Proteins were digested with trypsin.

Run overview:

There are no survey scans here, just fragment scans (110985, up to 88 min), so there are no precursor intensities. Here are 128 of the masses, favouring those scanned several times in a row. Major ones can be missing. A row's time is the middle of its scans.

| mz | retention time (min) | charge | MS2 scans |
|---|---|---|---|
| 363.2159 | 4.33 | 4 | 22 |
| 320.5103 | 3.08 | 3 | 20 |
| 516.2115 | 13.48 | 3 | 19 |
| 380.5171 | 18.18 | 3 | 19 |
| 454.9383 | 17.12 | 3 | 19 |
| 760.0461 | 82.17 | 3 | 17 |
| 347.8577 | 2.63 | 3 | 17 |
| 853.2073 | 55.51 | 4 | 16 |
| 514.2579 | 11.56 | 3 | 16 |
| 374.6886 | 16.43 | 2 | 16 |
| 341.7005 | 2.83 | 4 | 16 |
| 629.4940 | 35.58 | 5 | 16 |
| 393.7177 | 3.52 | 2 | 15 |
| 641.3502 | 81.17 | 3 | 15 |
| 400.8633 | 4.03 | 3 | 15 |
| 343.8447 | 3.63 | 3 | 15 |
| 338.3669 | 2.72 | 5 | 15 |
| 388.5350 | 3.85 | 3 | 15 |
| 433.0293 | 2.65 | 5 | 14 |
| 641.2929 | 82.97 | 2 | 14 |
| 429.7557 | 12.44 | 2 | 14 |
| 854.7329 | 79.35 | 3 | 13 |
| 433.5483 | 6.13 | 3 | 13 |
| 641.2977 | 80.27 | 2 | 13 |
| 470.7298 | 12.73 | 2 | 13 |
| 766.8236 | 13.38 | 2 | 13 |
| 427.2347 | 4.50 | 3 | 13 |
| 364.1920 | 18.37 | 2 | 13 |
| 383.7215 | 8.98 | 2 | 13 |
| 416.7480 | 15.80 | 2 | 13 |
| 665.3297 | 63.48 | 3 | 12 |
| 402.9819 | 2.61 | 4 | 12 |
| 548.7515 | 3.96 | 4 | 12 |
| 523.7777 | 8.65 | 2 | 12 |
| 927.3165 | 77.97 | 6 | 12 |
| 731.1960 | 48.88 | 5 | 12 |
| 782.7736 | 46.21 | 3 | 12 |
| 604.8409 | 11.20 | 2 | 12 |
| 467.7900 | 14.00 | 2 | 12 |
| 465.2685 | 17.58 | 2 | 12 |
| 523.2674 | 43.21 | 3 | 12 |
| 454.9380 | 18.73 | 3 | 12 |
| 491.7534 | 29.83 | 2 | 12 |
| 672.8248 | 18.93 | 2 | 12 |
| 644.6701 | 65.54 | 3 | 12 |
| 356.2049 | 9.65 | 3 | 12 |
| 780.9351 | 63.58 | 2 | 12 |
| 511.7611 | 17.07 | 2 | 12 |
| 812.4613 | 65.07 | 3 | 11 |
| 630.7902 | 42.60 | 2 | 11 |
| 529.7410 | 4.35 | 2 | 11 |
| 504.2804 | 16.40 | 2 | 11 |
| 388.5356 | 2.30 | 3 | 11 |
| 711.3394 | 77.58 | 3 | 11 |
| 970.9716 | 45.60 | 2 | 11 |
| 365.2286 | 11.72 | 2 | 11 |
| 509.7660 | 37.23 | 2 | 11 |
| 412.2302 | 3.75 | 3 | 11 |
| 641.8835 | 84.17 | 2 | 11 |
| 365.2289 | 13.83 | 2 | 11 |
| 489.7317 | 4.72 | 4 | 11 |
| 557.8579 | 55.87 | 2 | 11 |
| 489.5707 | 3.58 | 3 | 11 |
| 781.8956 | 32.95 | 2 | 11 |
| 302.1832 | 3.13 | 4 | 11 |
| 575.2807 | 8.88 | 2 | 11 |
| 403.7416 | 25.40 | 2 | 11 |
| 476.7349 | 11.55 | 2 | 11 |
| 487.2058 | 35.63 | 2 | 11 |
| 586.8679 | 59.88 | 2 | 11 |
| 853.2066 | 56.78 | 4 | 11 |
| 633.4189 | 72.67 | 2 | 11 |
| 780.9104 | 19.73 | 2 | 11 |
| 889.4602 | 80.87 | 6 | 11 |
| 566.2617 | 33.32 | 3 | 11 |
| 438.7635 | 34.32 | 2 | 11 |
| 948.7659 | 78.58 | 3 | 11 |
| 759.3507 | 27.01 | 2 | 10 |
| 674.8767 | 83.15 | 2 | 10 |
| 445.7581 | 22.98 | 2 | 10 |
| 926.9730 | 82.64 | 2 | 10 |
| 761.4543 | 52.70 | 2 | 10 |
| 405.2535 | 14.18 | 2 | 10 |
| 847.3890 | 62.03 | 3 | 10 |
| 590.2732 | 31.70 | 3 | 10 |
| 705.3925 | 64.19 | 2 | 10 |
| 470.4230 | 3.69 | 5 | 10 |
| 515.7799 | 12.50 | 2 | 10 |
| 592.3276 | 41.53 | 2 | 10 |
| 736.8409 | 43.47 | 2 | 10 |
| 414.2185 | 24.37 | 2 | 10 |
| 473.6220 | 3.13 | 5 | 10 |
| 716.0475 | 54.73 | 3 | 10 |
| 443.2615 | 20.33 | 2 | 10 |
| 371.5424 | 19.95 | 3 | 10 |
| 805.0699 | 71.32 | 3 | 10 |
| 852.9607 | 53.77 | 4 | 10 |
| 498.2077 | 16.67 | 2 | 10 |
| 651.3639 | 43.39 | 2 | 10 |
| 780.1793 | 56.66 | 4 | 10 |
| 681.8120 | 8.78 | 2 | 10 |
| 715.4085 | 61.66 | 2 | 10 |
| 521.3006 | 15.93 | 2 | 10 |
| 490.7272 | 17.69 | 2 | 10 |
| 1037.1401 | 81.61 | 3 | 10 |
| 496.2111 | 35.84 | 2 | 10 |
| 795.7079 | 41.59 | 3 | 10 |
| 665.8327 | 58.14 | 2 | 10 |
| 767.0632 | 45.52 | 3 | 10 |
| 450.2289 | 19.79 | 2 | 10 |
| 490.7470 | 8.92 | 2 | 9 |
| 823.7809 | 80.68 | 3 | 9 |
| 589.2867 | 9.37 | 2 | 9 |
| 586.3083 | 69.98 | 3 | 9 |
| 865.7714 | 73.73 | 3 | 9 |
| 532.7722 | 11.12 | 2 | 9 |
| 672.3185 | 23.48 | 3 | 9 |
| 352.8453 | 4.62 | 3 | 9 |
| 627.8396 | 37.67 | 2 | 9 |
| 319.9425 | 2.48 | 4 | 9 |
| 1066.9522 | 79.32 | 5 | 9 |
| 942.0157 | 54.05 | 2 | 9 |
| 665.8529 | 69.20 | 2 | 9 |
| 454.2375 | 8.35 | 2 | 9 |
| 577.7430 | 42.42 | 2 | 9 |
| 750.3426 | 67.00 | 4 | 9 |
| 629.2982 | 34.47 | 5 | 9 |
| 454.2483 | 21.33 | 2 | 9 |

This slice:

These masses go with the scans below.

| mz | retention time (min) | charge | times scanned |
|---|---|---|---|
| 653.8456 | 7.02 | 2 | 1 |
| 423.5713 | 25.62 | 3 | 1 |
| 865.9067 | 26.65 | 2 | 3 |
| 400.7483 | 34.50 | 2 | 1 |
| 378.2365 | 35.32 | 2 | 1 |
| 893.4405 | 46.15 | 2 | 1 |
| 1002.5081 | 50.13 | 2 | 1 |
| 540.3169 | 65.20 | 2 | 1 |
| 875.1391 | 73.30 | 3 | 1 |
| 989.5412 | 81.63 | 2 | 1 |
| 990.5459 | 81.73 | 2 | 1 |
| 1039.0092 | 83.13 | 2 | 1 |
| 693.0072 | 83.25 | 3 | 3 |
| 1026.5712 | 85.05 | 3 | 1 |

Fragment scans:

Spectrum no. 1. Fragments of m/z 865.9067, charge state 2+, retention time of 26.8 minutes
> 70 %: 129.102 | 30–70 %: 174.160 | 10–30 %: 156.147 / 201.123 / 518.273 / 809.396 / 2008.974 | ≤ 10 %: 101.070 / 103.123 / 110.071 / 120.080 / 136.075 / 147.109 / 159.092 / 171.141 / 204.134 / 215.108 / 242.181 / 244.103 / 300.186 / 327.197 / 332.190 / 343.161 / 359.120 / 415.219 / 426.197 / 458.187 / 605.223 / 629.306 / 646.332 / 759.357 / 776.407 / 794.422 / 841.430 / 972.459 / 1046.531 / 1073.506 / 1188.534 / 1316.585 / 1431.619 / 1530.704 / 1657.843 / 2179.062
Interpretation: TVVDQDTYYQWQGK
Match probability: 0.99
Interpreted peaks: 101.070 [Q immonium]; 129.102 [y1-18]; 136.075 [Y immonium]; 159.092 [W immonium]; 201.123 [b2]; 204.134 [y2]; 332.190 [y3]; 343.161 [int VDQ]; 359.120 [int DQD]; 415.219 [b4]; 458.187 [int VDQD]; 518.273 [y4]; 629.306 [y5-17]; 646.332 [y5]; 759.357 [b7]; 809.396 [y6]; 972.459 [y7]; 1073.506 [y8]; 1188.534 [y9]; 1316.585 [y10]; 1431.619 [y11]

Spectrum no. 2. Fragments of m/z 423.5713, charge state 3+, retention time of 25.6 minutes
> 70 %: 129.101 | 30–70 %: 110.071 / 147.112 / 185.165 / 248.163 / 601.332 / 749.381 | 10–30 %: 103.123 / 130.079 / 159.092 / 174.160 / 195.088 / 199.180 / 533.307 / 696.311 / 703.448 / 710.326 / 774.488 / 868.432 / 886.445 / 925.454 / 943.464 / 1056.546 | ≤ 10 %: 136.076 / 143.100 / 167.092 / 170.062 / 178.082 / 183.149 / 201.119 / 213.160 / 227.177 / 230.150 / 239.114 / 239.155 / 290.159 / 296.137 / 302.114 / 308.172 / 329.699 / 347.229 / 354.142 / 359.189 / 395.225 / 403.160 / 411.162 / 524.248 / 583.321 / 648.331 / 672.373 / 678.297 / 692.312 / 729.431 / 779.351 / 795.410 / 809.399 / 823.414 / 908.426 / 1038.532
Interpretation: VLLGHTDWVTK
Match probability: 0.99
Interpreted peaks: 110.071 [H immonium]; 129.101 [y1-18]; 147.112 [y1]; 159.092 [W immonium]; 167.092 [int GH-28]; 185.165 [a2]; 195.088 [int GH]; 199.180 [int LL-28]; 213.160 [b2]; 227.177 [int LL]; 230.150 [y2-18]; 239.114 [int HT]; 248.163 [y2]; 296.137 [int GHT]; 302.114 [int DW]; 308.172 [int LGH]; 347.229 [y3]; 354.142 [int HTD]; 403.160 [int TDW]; 411.162 [int GHTD]; 533.307 [y4]; 648.331 [y5]; 749.381 [y6]; 868.432 [y7-18]; 886.445 [y7]; 925.454 [y8-18]; 943.464 [y8]; 1038.532 [y9-18]; 1056.546 [y9]

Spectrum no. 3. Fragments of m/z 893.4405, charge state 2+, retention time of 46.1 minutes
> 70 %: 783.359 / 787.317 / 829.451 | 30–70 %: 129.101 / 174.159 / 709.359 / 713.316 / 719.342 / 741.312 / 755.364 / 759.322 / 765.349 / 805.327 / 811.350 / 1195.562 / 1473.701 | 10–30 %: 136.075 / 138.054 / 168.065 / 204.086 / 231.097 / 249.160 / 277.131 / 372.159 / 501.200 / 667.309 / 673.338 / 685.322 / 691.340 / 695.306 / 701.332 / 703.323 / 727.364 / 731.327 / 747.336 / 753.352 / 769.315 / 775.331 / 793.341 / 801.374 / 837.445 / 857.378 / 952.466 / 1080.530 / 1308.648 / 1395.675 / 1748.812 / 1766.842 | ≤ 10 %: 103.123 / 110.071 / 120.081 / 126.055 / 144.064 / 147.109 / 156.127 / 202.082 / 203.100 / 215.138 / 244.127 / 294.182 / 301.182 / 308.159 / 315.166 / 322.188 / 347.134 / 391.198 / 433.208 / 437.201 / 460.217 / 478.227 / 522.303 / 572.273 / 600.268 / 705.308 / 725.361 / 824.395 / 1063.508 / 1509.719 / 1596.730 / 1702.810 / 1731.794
Interpretation: IYNSLDQDSEVSLFR
Match probability: 0.99
Interpreted peaks: 120.081 [F immonium]; 136.075 [Y immonium]; 249.160 [a2]; 322.188 [y2]; 391.198 [b3]; 460.217 [b4-18]; 478.227 [b4]; 522.303 [y4]; 755.364 [y13^2+]; 837.445 [y7]; 952.466 [y8]; 1063.508 [y9-17]; 1080.530 [y9]; 1195.562 [y10]; 1308.648 [y11]; 1395.675 [y12]; 1509.719 [y13]

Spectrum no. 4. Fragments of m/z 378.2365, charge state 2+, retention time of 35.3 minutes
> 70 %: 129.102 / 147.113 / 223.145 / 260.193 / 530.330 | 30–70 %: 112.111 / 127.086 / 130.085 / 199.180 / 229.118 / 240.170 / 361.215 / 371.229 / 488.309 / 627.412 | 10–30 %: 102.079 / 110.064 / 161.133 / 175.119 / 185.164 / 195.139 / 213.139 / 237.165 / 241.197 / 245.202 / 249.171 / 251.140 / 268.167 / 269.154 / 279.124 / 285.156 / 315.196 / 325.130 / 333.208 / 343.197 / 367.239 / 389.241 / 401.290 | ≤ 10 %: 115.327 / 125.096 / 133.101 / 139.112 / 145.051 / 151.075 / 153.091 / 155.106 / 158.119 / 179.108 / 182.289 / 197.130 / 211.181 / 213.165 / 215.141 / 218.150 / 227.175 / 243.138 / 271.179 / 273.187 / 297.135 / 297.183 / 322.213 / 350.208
Interpretation: PVAVELK
Match probability: 0.95
Interpreted peaks: 129.102 [y1-18]; 130.085 [y1-17]; 147.113 [y1]; 197.130 [b2]; 240.170 [a3]; 268.167 [b3]; 367.239 [b4]; 371.229 [y3-18]; 389.241 [y3]; 488.309 [y4]

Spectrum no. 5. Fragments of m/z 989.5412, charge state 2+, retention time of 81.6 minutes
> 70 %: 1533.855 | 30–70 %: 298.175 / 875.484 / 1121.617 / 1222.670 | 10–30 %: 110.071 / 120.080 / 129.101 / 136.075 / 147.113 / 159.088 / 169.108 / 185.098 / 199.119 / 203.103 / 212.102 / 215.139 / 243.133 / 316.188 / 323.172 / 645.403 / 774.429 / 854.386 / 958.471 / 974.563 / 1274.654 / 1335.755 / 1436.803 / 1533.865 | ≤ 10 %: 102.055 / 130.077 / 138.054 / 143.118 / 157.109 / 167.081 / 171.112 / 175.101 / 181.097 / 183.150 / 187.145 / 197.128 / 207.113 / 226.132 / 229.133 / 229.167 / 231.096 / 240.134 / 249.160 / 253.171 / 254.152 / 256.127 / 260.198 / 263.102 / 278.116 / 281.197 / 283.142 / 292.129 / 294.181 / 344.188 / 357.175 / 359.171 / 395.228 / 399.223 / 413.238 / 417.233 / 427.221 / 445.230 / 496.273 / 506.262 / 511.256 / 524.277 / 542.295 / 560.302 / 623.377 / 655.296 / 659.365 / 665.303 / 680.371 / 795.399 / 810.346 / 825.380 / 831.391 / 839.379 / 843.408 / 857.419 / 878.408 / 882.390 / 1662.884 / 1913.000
Interpretation: TTLEPTLTFVTESLNAIK
Match probability: 0.99
Interpreted peaks: 102.055 [E immonium]; 120.080 [F immonium]; 147.113 [y1]; 187.145 [int TL-28]; 197.128 [int TL-18]; 203.103 [b2]; 215.139 [int TL]; 231.096 [int TE]; 243.133 [int LE]; 260.198 [y2]; 298.175 [b3-18]; 316.188 [b3]; 413.238 [int PTLT]; 417.233 [a4]; 427.221 [b4-18]; 445.230 [b4]; 524.277 [b5-18]; 774.429 [y7]; 875.484 [y8]; 974.563 [y9]; 1121.617 [y10]; 1222.670 [y11]; 1335.755 [y12]; 1436.803 [y13]; 1533.855 [y14]; 1662.884 [y15]

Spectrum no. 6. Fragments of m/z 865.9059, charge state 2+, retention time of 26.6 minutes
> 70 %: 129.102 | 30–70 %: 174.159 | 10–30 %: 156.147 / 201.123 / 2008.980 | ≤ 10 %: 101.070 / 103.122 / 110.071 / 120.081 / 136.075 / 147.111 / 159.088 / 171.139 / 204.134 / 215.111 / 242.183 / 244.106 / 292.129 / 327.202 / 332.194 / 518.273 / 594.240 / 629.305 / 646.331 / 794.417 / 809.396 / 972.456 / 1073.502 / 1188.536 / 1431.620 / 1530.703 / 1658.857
The same precursor as scan 1 and at about the same time. Recurring here: scan 1's y3, y4, y5, y6, y7, y8, y9 and y11.
Interpretation: TVVDQDTYYQWQGK
Match probability: 0.99
Interpreted peaks: 101.070 [Q immonium]; 129.102 [y1-18]; 136.075 [Y immonium]; 147.111 [y1]; 201.123 [b2]; 204.134 [y2]; 332.194 [y3]; 518.273 [y4]; 629.305 [y5-17]; 646.331 [y5]; 809.396 [y6]; 972.456 [y7]; 1073.502 [y8]; 1188.536 [y9]; 1431.620 [y11]

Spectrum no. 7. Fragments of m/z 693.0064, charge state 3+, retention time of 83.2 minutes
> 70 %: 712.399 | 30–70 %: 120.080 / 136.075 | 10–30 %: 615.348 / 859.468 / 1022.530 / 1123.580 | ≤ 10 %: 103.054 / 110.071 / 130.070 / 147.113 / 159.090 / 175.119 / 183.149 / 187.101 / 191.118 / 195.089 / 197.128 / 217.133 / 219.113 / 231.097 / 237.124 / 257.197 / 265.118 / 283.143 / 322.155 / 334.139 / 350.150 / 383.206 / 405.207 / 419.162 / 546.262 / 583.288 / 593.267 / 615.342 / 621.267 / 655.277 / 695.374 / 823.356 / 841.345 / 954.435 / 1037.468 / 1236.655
Interpretation: FADASYWLTYFPPLTER
Match probability: 0.99
Interpreted peaks: 120.080 [F immonium]; 136.075 [Y immonium]; 159.090 [W immonium]; 175.119 [y1]; 191.118 [a2]; 219.113 [b2]; 231.097 [int TE]; 237.124 [int TY-28]; 265.118 [int TY]; 322.155 [int YW-28]; 334.139 [b3]; 350.150 [int YW]; 405.207 [y3]; 615.348 [y5]; 655.277 [b6]; 695.374 [y6-17]; 712.399 [y6]; 841.345 [b7]; 859.468 [y7]; 954.435 [b8]; 1022.530 [y8]; 1037.468 [b9-18]; 1123.580 [y9]; 1236.655 [y10]

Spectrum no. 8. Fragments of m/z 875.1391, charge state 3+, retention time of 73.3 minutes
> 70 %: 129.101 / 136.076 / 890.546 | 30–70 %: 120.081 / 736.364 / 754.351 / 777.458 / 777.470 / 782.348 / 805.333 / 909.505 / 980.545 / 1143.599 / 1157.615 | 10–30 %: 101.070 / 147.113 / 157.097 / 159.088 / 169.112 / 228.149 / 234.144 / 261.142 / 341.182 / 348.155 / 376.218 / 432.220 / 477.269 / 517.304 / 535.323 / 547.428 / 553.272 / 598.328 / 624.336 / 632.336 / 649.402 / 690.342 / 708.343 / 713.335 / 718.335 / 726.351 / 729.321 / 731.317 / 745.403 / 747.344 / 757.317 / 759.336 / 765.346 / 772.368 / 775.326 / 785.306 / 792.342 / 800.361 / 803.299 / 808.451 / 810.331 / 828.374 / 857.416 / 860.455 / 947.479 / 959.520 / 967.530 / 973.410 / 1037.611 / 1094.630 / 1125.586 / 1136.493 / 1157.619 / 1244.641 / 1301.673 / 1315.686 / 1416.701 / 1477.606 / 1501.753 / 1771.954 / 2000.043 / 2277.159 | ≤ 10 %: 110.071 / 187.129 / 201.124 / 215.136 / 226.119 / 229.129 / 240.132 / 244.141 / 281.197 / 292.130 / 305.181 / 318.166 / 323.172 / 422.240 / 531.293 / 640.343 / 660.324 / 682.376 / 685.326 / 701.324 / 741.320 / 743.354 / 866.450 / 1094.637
Interpretation: AGVKPPVQLFGLDGTYATALFTAASK
Match probability: 0.99
Interpreted peaks: 101.070 [a2]; 120.081 [F immonium]; 129.101 [y1-18]; 136.076 [Y immonium]; 147.113 [y1]; 234.144 [y2]; 305.181 [y3]; 376.218 [y4]; 422.240 [int PPVQ]; 477.269 [y5]; 535.323 [int PPVQL]; 624.336 [y6]; 649.402 [b7]; 777.458 [b8]; 808.451 [y8]; 890.546 [b9]; 909.505 [y9]; 980.545 [y10]; 1037.611 [b10]; 1094.637 [b11]; 1125.586 [y11-18]; 1143.599 [y11]; 1244.641 [y12]; 1301.673 [y13]; 1416.701 [y14]

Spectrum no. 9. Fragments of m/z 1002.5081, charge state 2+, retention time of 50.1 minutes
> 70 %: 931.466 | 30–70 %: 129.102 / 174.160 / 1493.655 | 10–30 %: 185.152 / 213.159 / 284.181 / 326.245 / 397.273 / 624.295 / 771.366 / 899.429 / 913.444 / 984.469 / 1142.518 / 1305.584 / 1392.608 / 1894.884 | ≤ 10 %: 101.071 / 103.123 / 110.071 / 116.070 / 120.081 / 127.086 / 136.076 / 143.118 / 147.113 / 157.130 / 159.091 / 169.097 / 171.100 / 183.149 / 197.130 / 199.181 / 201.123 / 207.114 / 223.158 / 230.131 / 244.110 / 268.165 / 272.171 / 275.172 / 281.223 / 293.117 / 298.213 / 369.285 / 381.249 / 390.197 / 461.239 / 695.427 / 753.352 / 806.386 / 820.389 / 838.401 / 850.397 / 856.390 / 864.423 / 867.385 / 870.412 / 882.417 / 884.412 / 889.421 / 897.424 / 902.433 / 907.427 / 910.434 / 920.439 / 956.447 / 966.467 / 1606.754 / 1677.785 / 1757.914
Interpretation: VLIALTSYNEQFYADGAK with an M+1 precursor
Match probability: 0.99
Interpreted peaks: 101.071 [Q immonium]; 120.081 [F immonium]; 129.102 [y1-18]; 136.076 [Y immonium]; 147.113 [y1]; 201.123 [y2-17]; 213.159 [b2]; 275.172 [y3]; 298.213 [int LIA]; 326.245 [b3]; 390.197 [y4]; 461.239 [y5]; 624.295 [y6]; 753.352 [y7-18]; 771.366 [y7]; 899.429 [y8]; 1142.518 [y10]; 1305.584 [y11]; 1392.608 [y12]; 1493.655 [y13]; 1606.754 [y14]; 1677.785 [y15]

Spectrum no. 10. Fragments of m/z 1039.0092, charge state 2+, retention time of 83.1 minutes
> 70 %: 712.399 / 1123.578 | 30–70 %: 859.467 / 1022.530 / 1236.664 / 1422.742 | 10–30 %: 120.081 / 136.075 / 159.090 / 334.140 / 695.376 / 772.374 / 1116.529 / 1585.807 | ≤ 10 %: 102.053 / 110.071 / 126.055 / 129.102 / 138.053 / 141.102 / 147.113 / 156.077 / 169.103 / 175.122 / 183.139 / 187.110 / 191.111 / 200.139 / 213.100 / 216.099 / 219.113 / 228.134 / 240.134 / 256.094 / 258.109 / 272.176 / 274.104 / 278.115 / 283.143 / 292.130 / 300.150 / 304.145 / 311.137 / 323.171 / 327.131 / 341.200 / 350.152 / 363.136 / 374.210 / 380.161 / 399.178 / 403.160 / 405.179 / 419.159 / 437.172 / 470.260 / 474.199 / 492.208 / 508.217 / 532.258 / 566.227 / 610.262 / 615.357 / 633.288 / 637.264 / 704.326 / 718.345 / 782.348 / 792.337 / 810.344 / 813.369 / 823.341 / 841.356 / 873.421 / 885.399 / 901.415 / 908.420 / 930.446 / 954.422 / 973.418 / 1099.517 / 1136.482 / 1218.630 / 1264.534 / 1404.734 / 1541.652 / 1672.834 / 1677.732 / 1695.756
The same neutral mass as scan 7, at another charge and at about the same time. Shared peaks include scan 7's b3, b7, y1, y6, y7, y8, y9 and y10.
Interpretation: FADASYWLTYFPPLTER
Match probability: 0.99
Interpreted peaks: 120.081 [F immonium]; 136.075 [Y immonium]; 159.090 [W immonium]; 175.122 [y1]; 219.113 [b2]; 256.094 [int DAS-18]; 258.109 [int ADA]; 274.104 [int DAS]; 283.143 [int YF-28]; 311.137 [int YF]; 334.140 [b3]; 350.152 [int YW]; 405.179 [b4]; 474.199 [b5-18]; 492.208 [b5]; 508.217 [int ASYW]; 637.264 [b6-18]; 695.376 [y6-17]; 712.399 [y6]; 823.341 [b7-18]; 841.356 [b7]; 859.467 [y7]; 1022.530 [y8]; 1123.578 [y9]; 1236.664 [y10]; 1404.734 [y11-18]; 1422.742 [y11]; 1585.807 [y12]

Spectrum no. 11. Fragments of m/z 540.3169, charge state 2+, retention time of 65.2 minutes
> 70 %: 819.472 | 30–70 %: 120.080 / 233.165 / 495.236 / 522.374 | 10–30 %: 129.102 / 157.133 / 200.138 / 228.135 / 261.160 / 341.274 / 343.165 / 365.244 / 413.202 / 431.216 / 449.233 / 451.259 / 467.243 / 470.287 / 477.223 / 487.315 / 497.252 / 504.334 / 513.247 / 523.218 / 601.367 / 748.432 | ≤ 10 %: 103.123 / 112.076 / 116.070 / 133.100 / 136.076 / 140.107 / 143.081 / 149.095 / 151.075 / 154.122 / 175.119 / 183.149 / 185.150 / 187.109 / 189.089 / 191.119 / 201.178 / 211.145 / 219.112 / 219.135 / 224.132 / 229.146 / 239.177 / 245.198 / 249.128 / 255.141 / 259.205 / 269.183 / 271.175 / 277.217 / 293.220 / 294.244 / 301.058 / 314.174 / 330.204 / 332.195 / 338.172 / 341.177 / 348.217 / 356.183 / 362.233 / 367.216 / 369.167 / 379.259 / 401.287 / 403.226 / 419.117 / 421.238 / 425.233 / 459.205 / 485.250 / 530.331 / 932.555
Interpretation: FIAFAELLR
Match probability: 0.99
Interpreted peaks: 120.080 [F immonium]; 175.119 [y1]; 233.165 [a2]; 261.160 [b2]; 271.175 [y2-17]; 314.174 [int AEL]; 332.195 [b3]; 401.287 [y3]; 530.331 [y4]; 601.367 [y5]; 748.432 [y6]; 819.472 [y7]; 932.555 [y8]

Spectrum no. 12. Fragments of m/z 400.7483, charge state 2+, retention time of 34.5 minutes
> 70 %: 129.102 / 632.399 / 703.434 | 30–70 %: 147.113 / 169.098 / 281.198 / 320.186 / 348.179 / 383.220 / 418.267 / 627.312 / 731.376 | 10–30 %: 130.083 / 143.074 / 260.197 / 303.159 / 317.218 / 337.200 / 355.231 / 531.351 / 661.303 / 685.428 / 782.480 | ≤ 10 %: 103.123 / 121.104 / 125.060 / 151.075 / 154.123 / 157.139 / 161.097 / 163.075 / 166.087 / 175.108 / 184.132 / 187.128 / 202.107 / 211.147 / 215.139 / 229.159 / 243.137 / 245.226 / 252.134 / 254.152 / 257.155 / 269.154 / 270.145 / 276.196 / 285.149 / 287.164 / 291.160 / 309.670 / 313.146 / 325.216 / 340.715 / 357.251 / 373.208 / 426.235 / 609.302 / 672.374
Interpretation: PATITGLK
Match probability: 0.99
Interpreted peaks: 129.102 [y1-18]; 147.113 [y1]; 169.098 [b2]; 252.134 [b3-18]; 260.197 [y2]; 270.145 [b3]; 317.218 [y3]; 373.208 [int TITG]; 418.267 [y4]; 531.351 [y5]; 632.399 [y6]; 685.428 [y7-18]; 703.434 [y7]

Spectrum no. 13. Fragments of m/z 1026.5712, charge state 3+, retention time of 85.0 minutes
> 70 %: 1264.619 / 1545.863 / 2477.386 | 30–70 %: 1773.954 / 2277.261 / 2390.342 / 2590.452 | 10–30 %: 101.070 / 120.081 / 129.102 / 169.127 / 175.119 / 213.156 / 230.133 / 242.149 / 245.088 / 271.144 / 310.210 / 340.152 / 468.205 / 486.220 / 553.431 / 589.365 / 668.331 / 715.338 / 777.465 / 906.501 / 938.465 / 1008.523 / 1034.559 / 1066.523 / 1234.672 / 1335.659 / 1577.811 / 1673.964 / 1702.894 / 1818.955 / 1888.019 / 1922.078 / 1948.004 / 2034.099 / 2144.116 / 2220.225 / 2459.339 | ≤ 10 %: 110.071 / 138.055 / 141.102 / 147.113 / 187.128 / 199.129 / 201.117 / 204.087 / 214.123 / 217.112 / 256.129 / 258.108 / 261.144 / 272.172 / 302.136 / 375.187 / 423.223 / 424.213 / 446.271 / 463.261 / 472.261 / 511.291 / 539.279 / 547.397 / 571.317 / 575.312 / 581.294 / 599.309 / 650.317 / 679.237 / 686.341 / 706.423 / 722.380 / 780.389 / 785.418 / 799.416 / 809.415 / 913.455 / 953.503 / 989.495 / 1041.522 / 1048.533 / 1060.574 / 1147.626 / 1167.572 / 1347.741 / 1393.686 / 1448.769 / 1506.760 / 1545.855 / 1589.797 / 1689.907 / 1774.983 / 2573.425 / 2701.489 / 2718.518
Interpretation: EDLQLSLGNALFTKPTLSIQEAFLGTLR with an M+2 precursor
Match probability: 0.90
Interpreted peaks: 101.070 [Q immonium]; 120.081 [F immonium]; 175.119 [y1]; 242.149 [int LQ]; 258.108 [int QE]; 340.152 [b3-18]; 446.271 [y4]; 468.205 [b4-18]; 486.220 [b4]; 581.294 [b5-18]; 599.309 [b5]; 668.331 [b6-18]; 686.341 [b6]; 706.423 [y6]; 777.465 [y7]; 799.416 [b7]; 906.501 [y8]; 1034.559 [y9]; 1041.522 [b10]; 1147.626 [y10]; 1234.672 [y11]; 1347.741 [y12]; 1545.863 [y14]; 1673.964 [y15]; 1774.983 [y16]; 1922.078 [y17]; 2220.225 [y20]; 2277.261 [y21]; 2390.342 [y22]; 2459.339 [y23-18]; 2477.386 [y23]; 2573.425 [y24-17]; 2590.452 [y24]; 2701.489 [y25-17]; 2718.518 [y25]

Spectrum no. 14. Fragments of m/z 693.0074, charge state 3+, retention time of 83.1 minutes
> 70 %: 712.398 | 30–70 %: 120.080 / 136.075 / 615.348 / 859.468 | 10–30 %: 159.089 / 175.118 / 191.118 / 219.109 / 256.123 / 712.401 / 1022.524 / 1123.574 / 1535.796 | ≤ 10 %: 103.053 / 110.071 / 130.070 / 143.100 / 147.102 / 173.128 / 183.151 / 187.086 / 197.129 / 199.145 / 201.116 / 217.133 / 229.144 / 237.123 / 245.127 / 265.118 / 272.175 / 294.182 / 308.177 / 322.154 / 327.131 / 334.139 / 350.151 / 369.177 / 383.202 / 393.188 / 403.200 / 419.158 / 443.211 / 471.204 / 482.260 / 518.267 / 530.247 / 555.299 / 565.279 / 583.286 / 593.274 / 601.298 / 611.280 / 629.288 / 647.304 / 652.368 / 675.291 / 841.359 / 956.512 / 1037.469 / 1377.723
The same precursor as scan 7 and at about the same time. The peaks in common include scan 7's b3, b7, y1, y5, y6, y7, y8 and y9.
Interpretation: FADASYWLTYFPPLTER
Match probability: 0.99
Interpreted peaks: 120.080 [F immonium]; 136.075 [Y immonium]; 159.089 [W immonium]; 175.118 [y1]; 191.118 [a2]; 217.133 [int FP-28]; 219.109 [b2]; 237.123 [int TY-28]; 245.127 [int FP]; 265.118 [int TY]; 308.177 [y5^2+]; 322.154 [int YW-28]; 334.139 [b3]; 350.151 [int YW]; 615.348 [y5]; 712.398 [y6]; 841.359 [b7]; 859.468 [y7]; 1022.524 [y8]; 1037.469 [b9-18]; 1123.574 [y9]

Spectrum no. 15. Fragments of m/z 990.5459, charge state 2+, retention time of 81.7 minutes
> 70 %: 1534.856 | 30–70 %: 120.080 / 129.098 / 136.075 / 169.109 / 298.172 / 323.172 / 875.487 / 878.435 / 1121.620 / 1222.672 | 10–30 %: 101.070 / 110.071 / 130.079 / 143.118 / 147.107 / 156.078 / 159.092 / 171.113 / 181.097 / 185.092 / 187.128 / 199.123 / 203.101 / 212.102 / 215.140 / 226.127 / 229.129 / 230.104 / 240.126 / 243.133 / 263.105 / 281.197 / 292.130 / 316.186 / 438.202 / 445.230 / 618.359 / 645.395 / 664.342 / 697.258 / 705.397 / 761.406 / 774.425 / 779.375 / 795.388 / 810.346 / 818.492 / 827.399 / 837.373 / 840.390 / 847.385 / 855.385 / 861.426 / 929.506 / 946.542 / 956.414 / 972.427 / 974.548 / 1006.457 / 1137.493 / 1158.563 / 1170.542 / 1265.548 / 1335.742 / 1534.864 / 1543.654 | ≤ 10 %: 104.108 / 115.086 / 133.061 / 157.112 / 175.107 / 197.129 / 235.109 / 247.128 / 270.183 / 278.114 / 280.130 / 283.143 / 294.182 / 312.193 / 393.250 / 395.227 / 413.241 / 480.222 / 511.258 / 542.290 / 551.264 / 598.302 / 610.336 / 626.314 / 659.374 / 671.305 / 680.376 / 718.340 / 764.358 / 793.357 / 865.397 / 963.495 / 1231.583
Interpretation: TTLEPTLTFVTESLNAIK with an M+2 precursor
Match probability: 0.99
Interpreted peaks: 120.080 [F immonium]; 175.107 [a2]; 185.092 [b2-18]; 203.101 [b2]; 294.182 [int PTL-18]; 298.172 [b3-18]; 312.193 [int PTL]; 316.186 [b3]; 413.241 [int PTLT]; 445.230 [b4]; 542.290 [b5]; 645.395 [y6]; 659.374 [y12-18^2+]; 774.425 [y7]; 875.487 [y8]; 974.548 [y9]; 1121.620 [y10]; 1222.672 [y11]; 1335.742 [y12]

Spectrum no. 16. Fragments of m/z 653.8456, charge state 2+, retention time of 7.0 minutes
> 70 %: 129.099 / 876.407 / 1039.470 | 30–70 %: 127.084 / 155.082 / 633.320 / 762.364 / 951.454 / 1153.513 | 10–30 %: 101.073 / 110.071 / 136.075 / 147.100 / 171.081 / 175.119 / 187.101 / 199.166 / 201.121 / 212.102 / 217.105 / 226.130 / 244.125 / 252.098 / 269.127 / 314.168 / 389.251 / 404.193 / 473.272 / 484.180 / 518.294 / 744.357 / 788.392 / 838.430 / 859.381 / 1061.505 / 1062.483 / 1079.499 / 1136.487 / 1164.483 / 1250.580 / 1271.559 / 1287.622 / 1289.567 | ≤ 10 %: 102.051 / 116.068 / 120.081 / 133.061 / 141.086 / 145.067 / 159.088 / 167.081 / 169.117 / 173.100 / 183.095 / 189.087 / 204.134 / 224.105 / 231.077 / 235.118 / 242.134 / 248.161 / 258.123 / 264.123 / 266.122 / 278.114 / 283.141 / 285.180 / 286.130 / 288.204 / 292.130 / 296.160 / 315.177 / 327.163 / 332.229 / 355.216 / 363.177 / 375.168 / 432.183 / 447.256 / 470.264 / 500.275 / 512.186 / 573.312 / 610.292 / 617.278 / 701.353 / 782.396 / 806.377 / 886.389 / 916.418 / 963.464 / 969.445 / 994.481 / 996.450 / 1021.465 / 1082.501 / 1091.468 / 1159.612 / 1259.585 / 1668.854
Interpretation: ILQYSNNPQTK with an M+1 precursor
Match probability: 0.90
Interpreted peaks: 136.075 [Y immonium]; 248.161 [y2]; 473.272 [y4]; 518.294 [b4]; 701.353 [y6]; 788.392 [y7]; 951.454 [y8]; 1061.505 [y9-18]; 1062.483 [y9-17]; 1079.499 [y9]

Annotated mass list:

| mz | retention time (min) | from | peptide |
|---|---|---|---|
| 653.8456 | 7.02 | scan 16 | ILQYSNNPQTK with an M+1 precursor |
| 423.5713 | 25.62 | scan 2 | VLLGHTDWVTK |
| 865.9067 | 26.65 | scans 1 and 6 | TVVDQDTYYQWQGK |
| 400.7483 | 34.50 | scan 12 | PATITGLK |
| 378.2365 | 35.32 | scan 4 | PVAVELK |
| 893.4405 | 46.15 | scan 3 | IYNSLDQDSEVSLFR |
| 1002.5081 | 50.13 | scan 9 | VLIALTSYNEQFYADGAK with an M+1 precursor |
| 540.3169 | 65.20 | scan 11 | FIAFAELLR |
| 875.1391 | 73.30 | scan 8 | AGVKPPVQLFGLDGTYATALFTAASK |
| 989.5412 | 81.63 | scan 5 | TTLEPTLTFVTESLNAIK |
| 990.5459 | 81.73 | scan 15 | TTLEPTLTFVTESLNAIK with an M+2 precursor |
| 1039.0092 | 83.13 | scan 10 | FADASYWLTYFPPLTER |
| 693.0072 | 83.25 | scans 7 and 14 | FADASYWLTYFPPLTER |
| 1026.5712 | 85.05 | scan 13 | EDLQLSLGNALFTKPTLSIQEAFLGTLR with an M+2 precursor |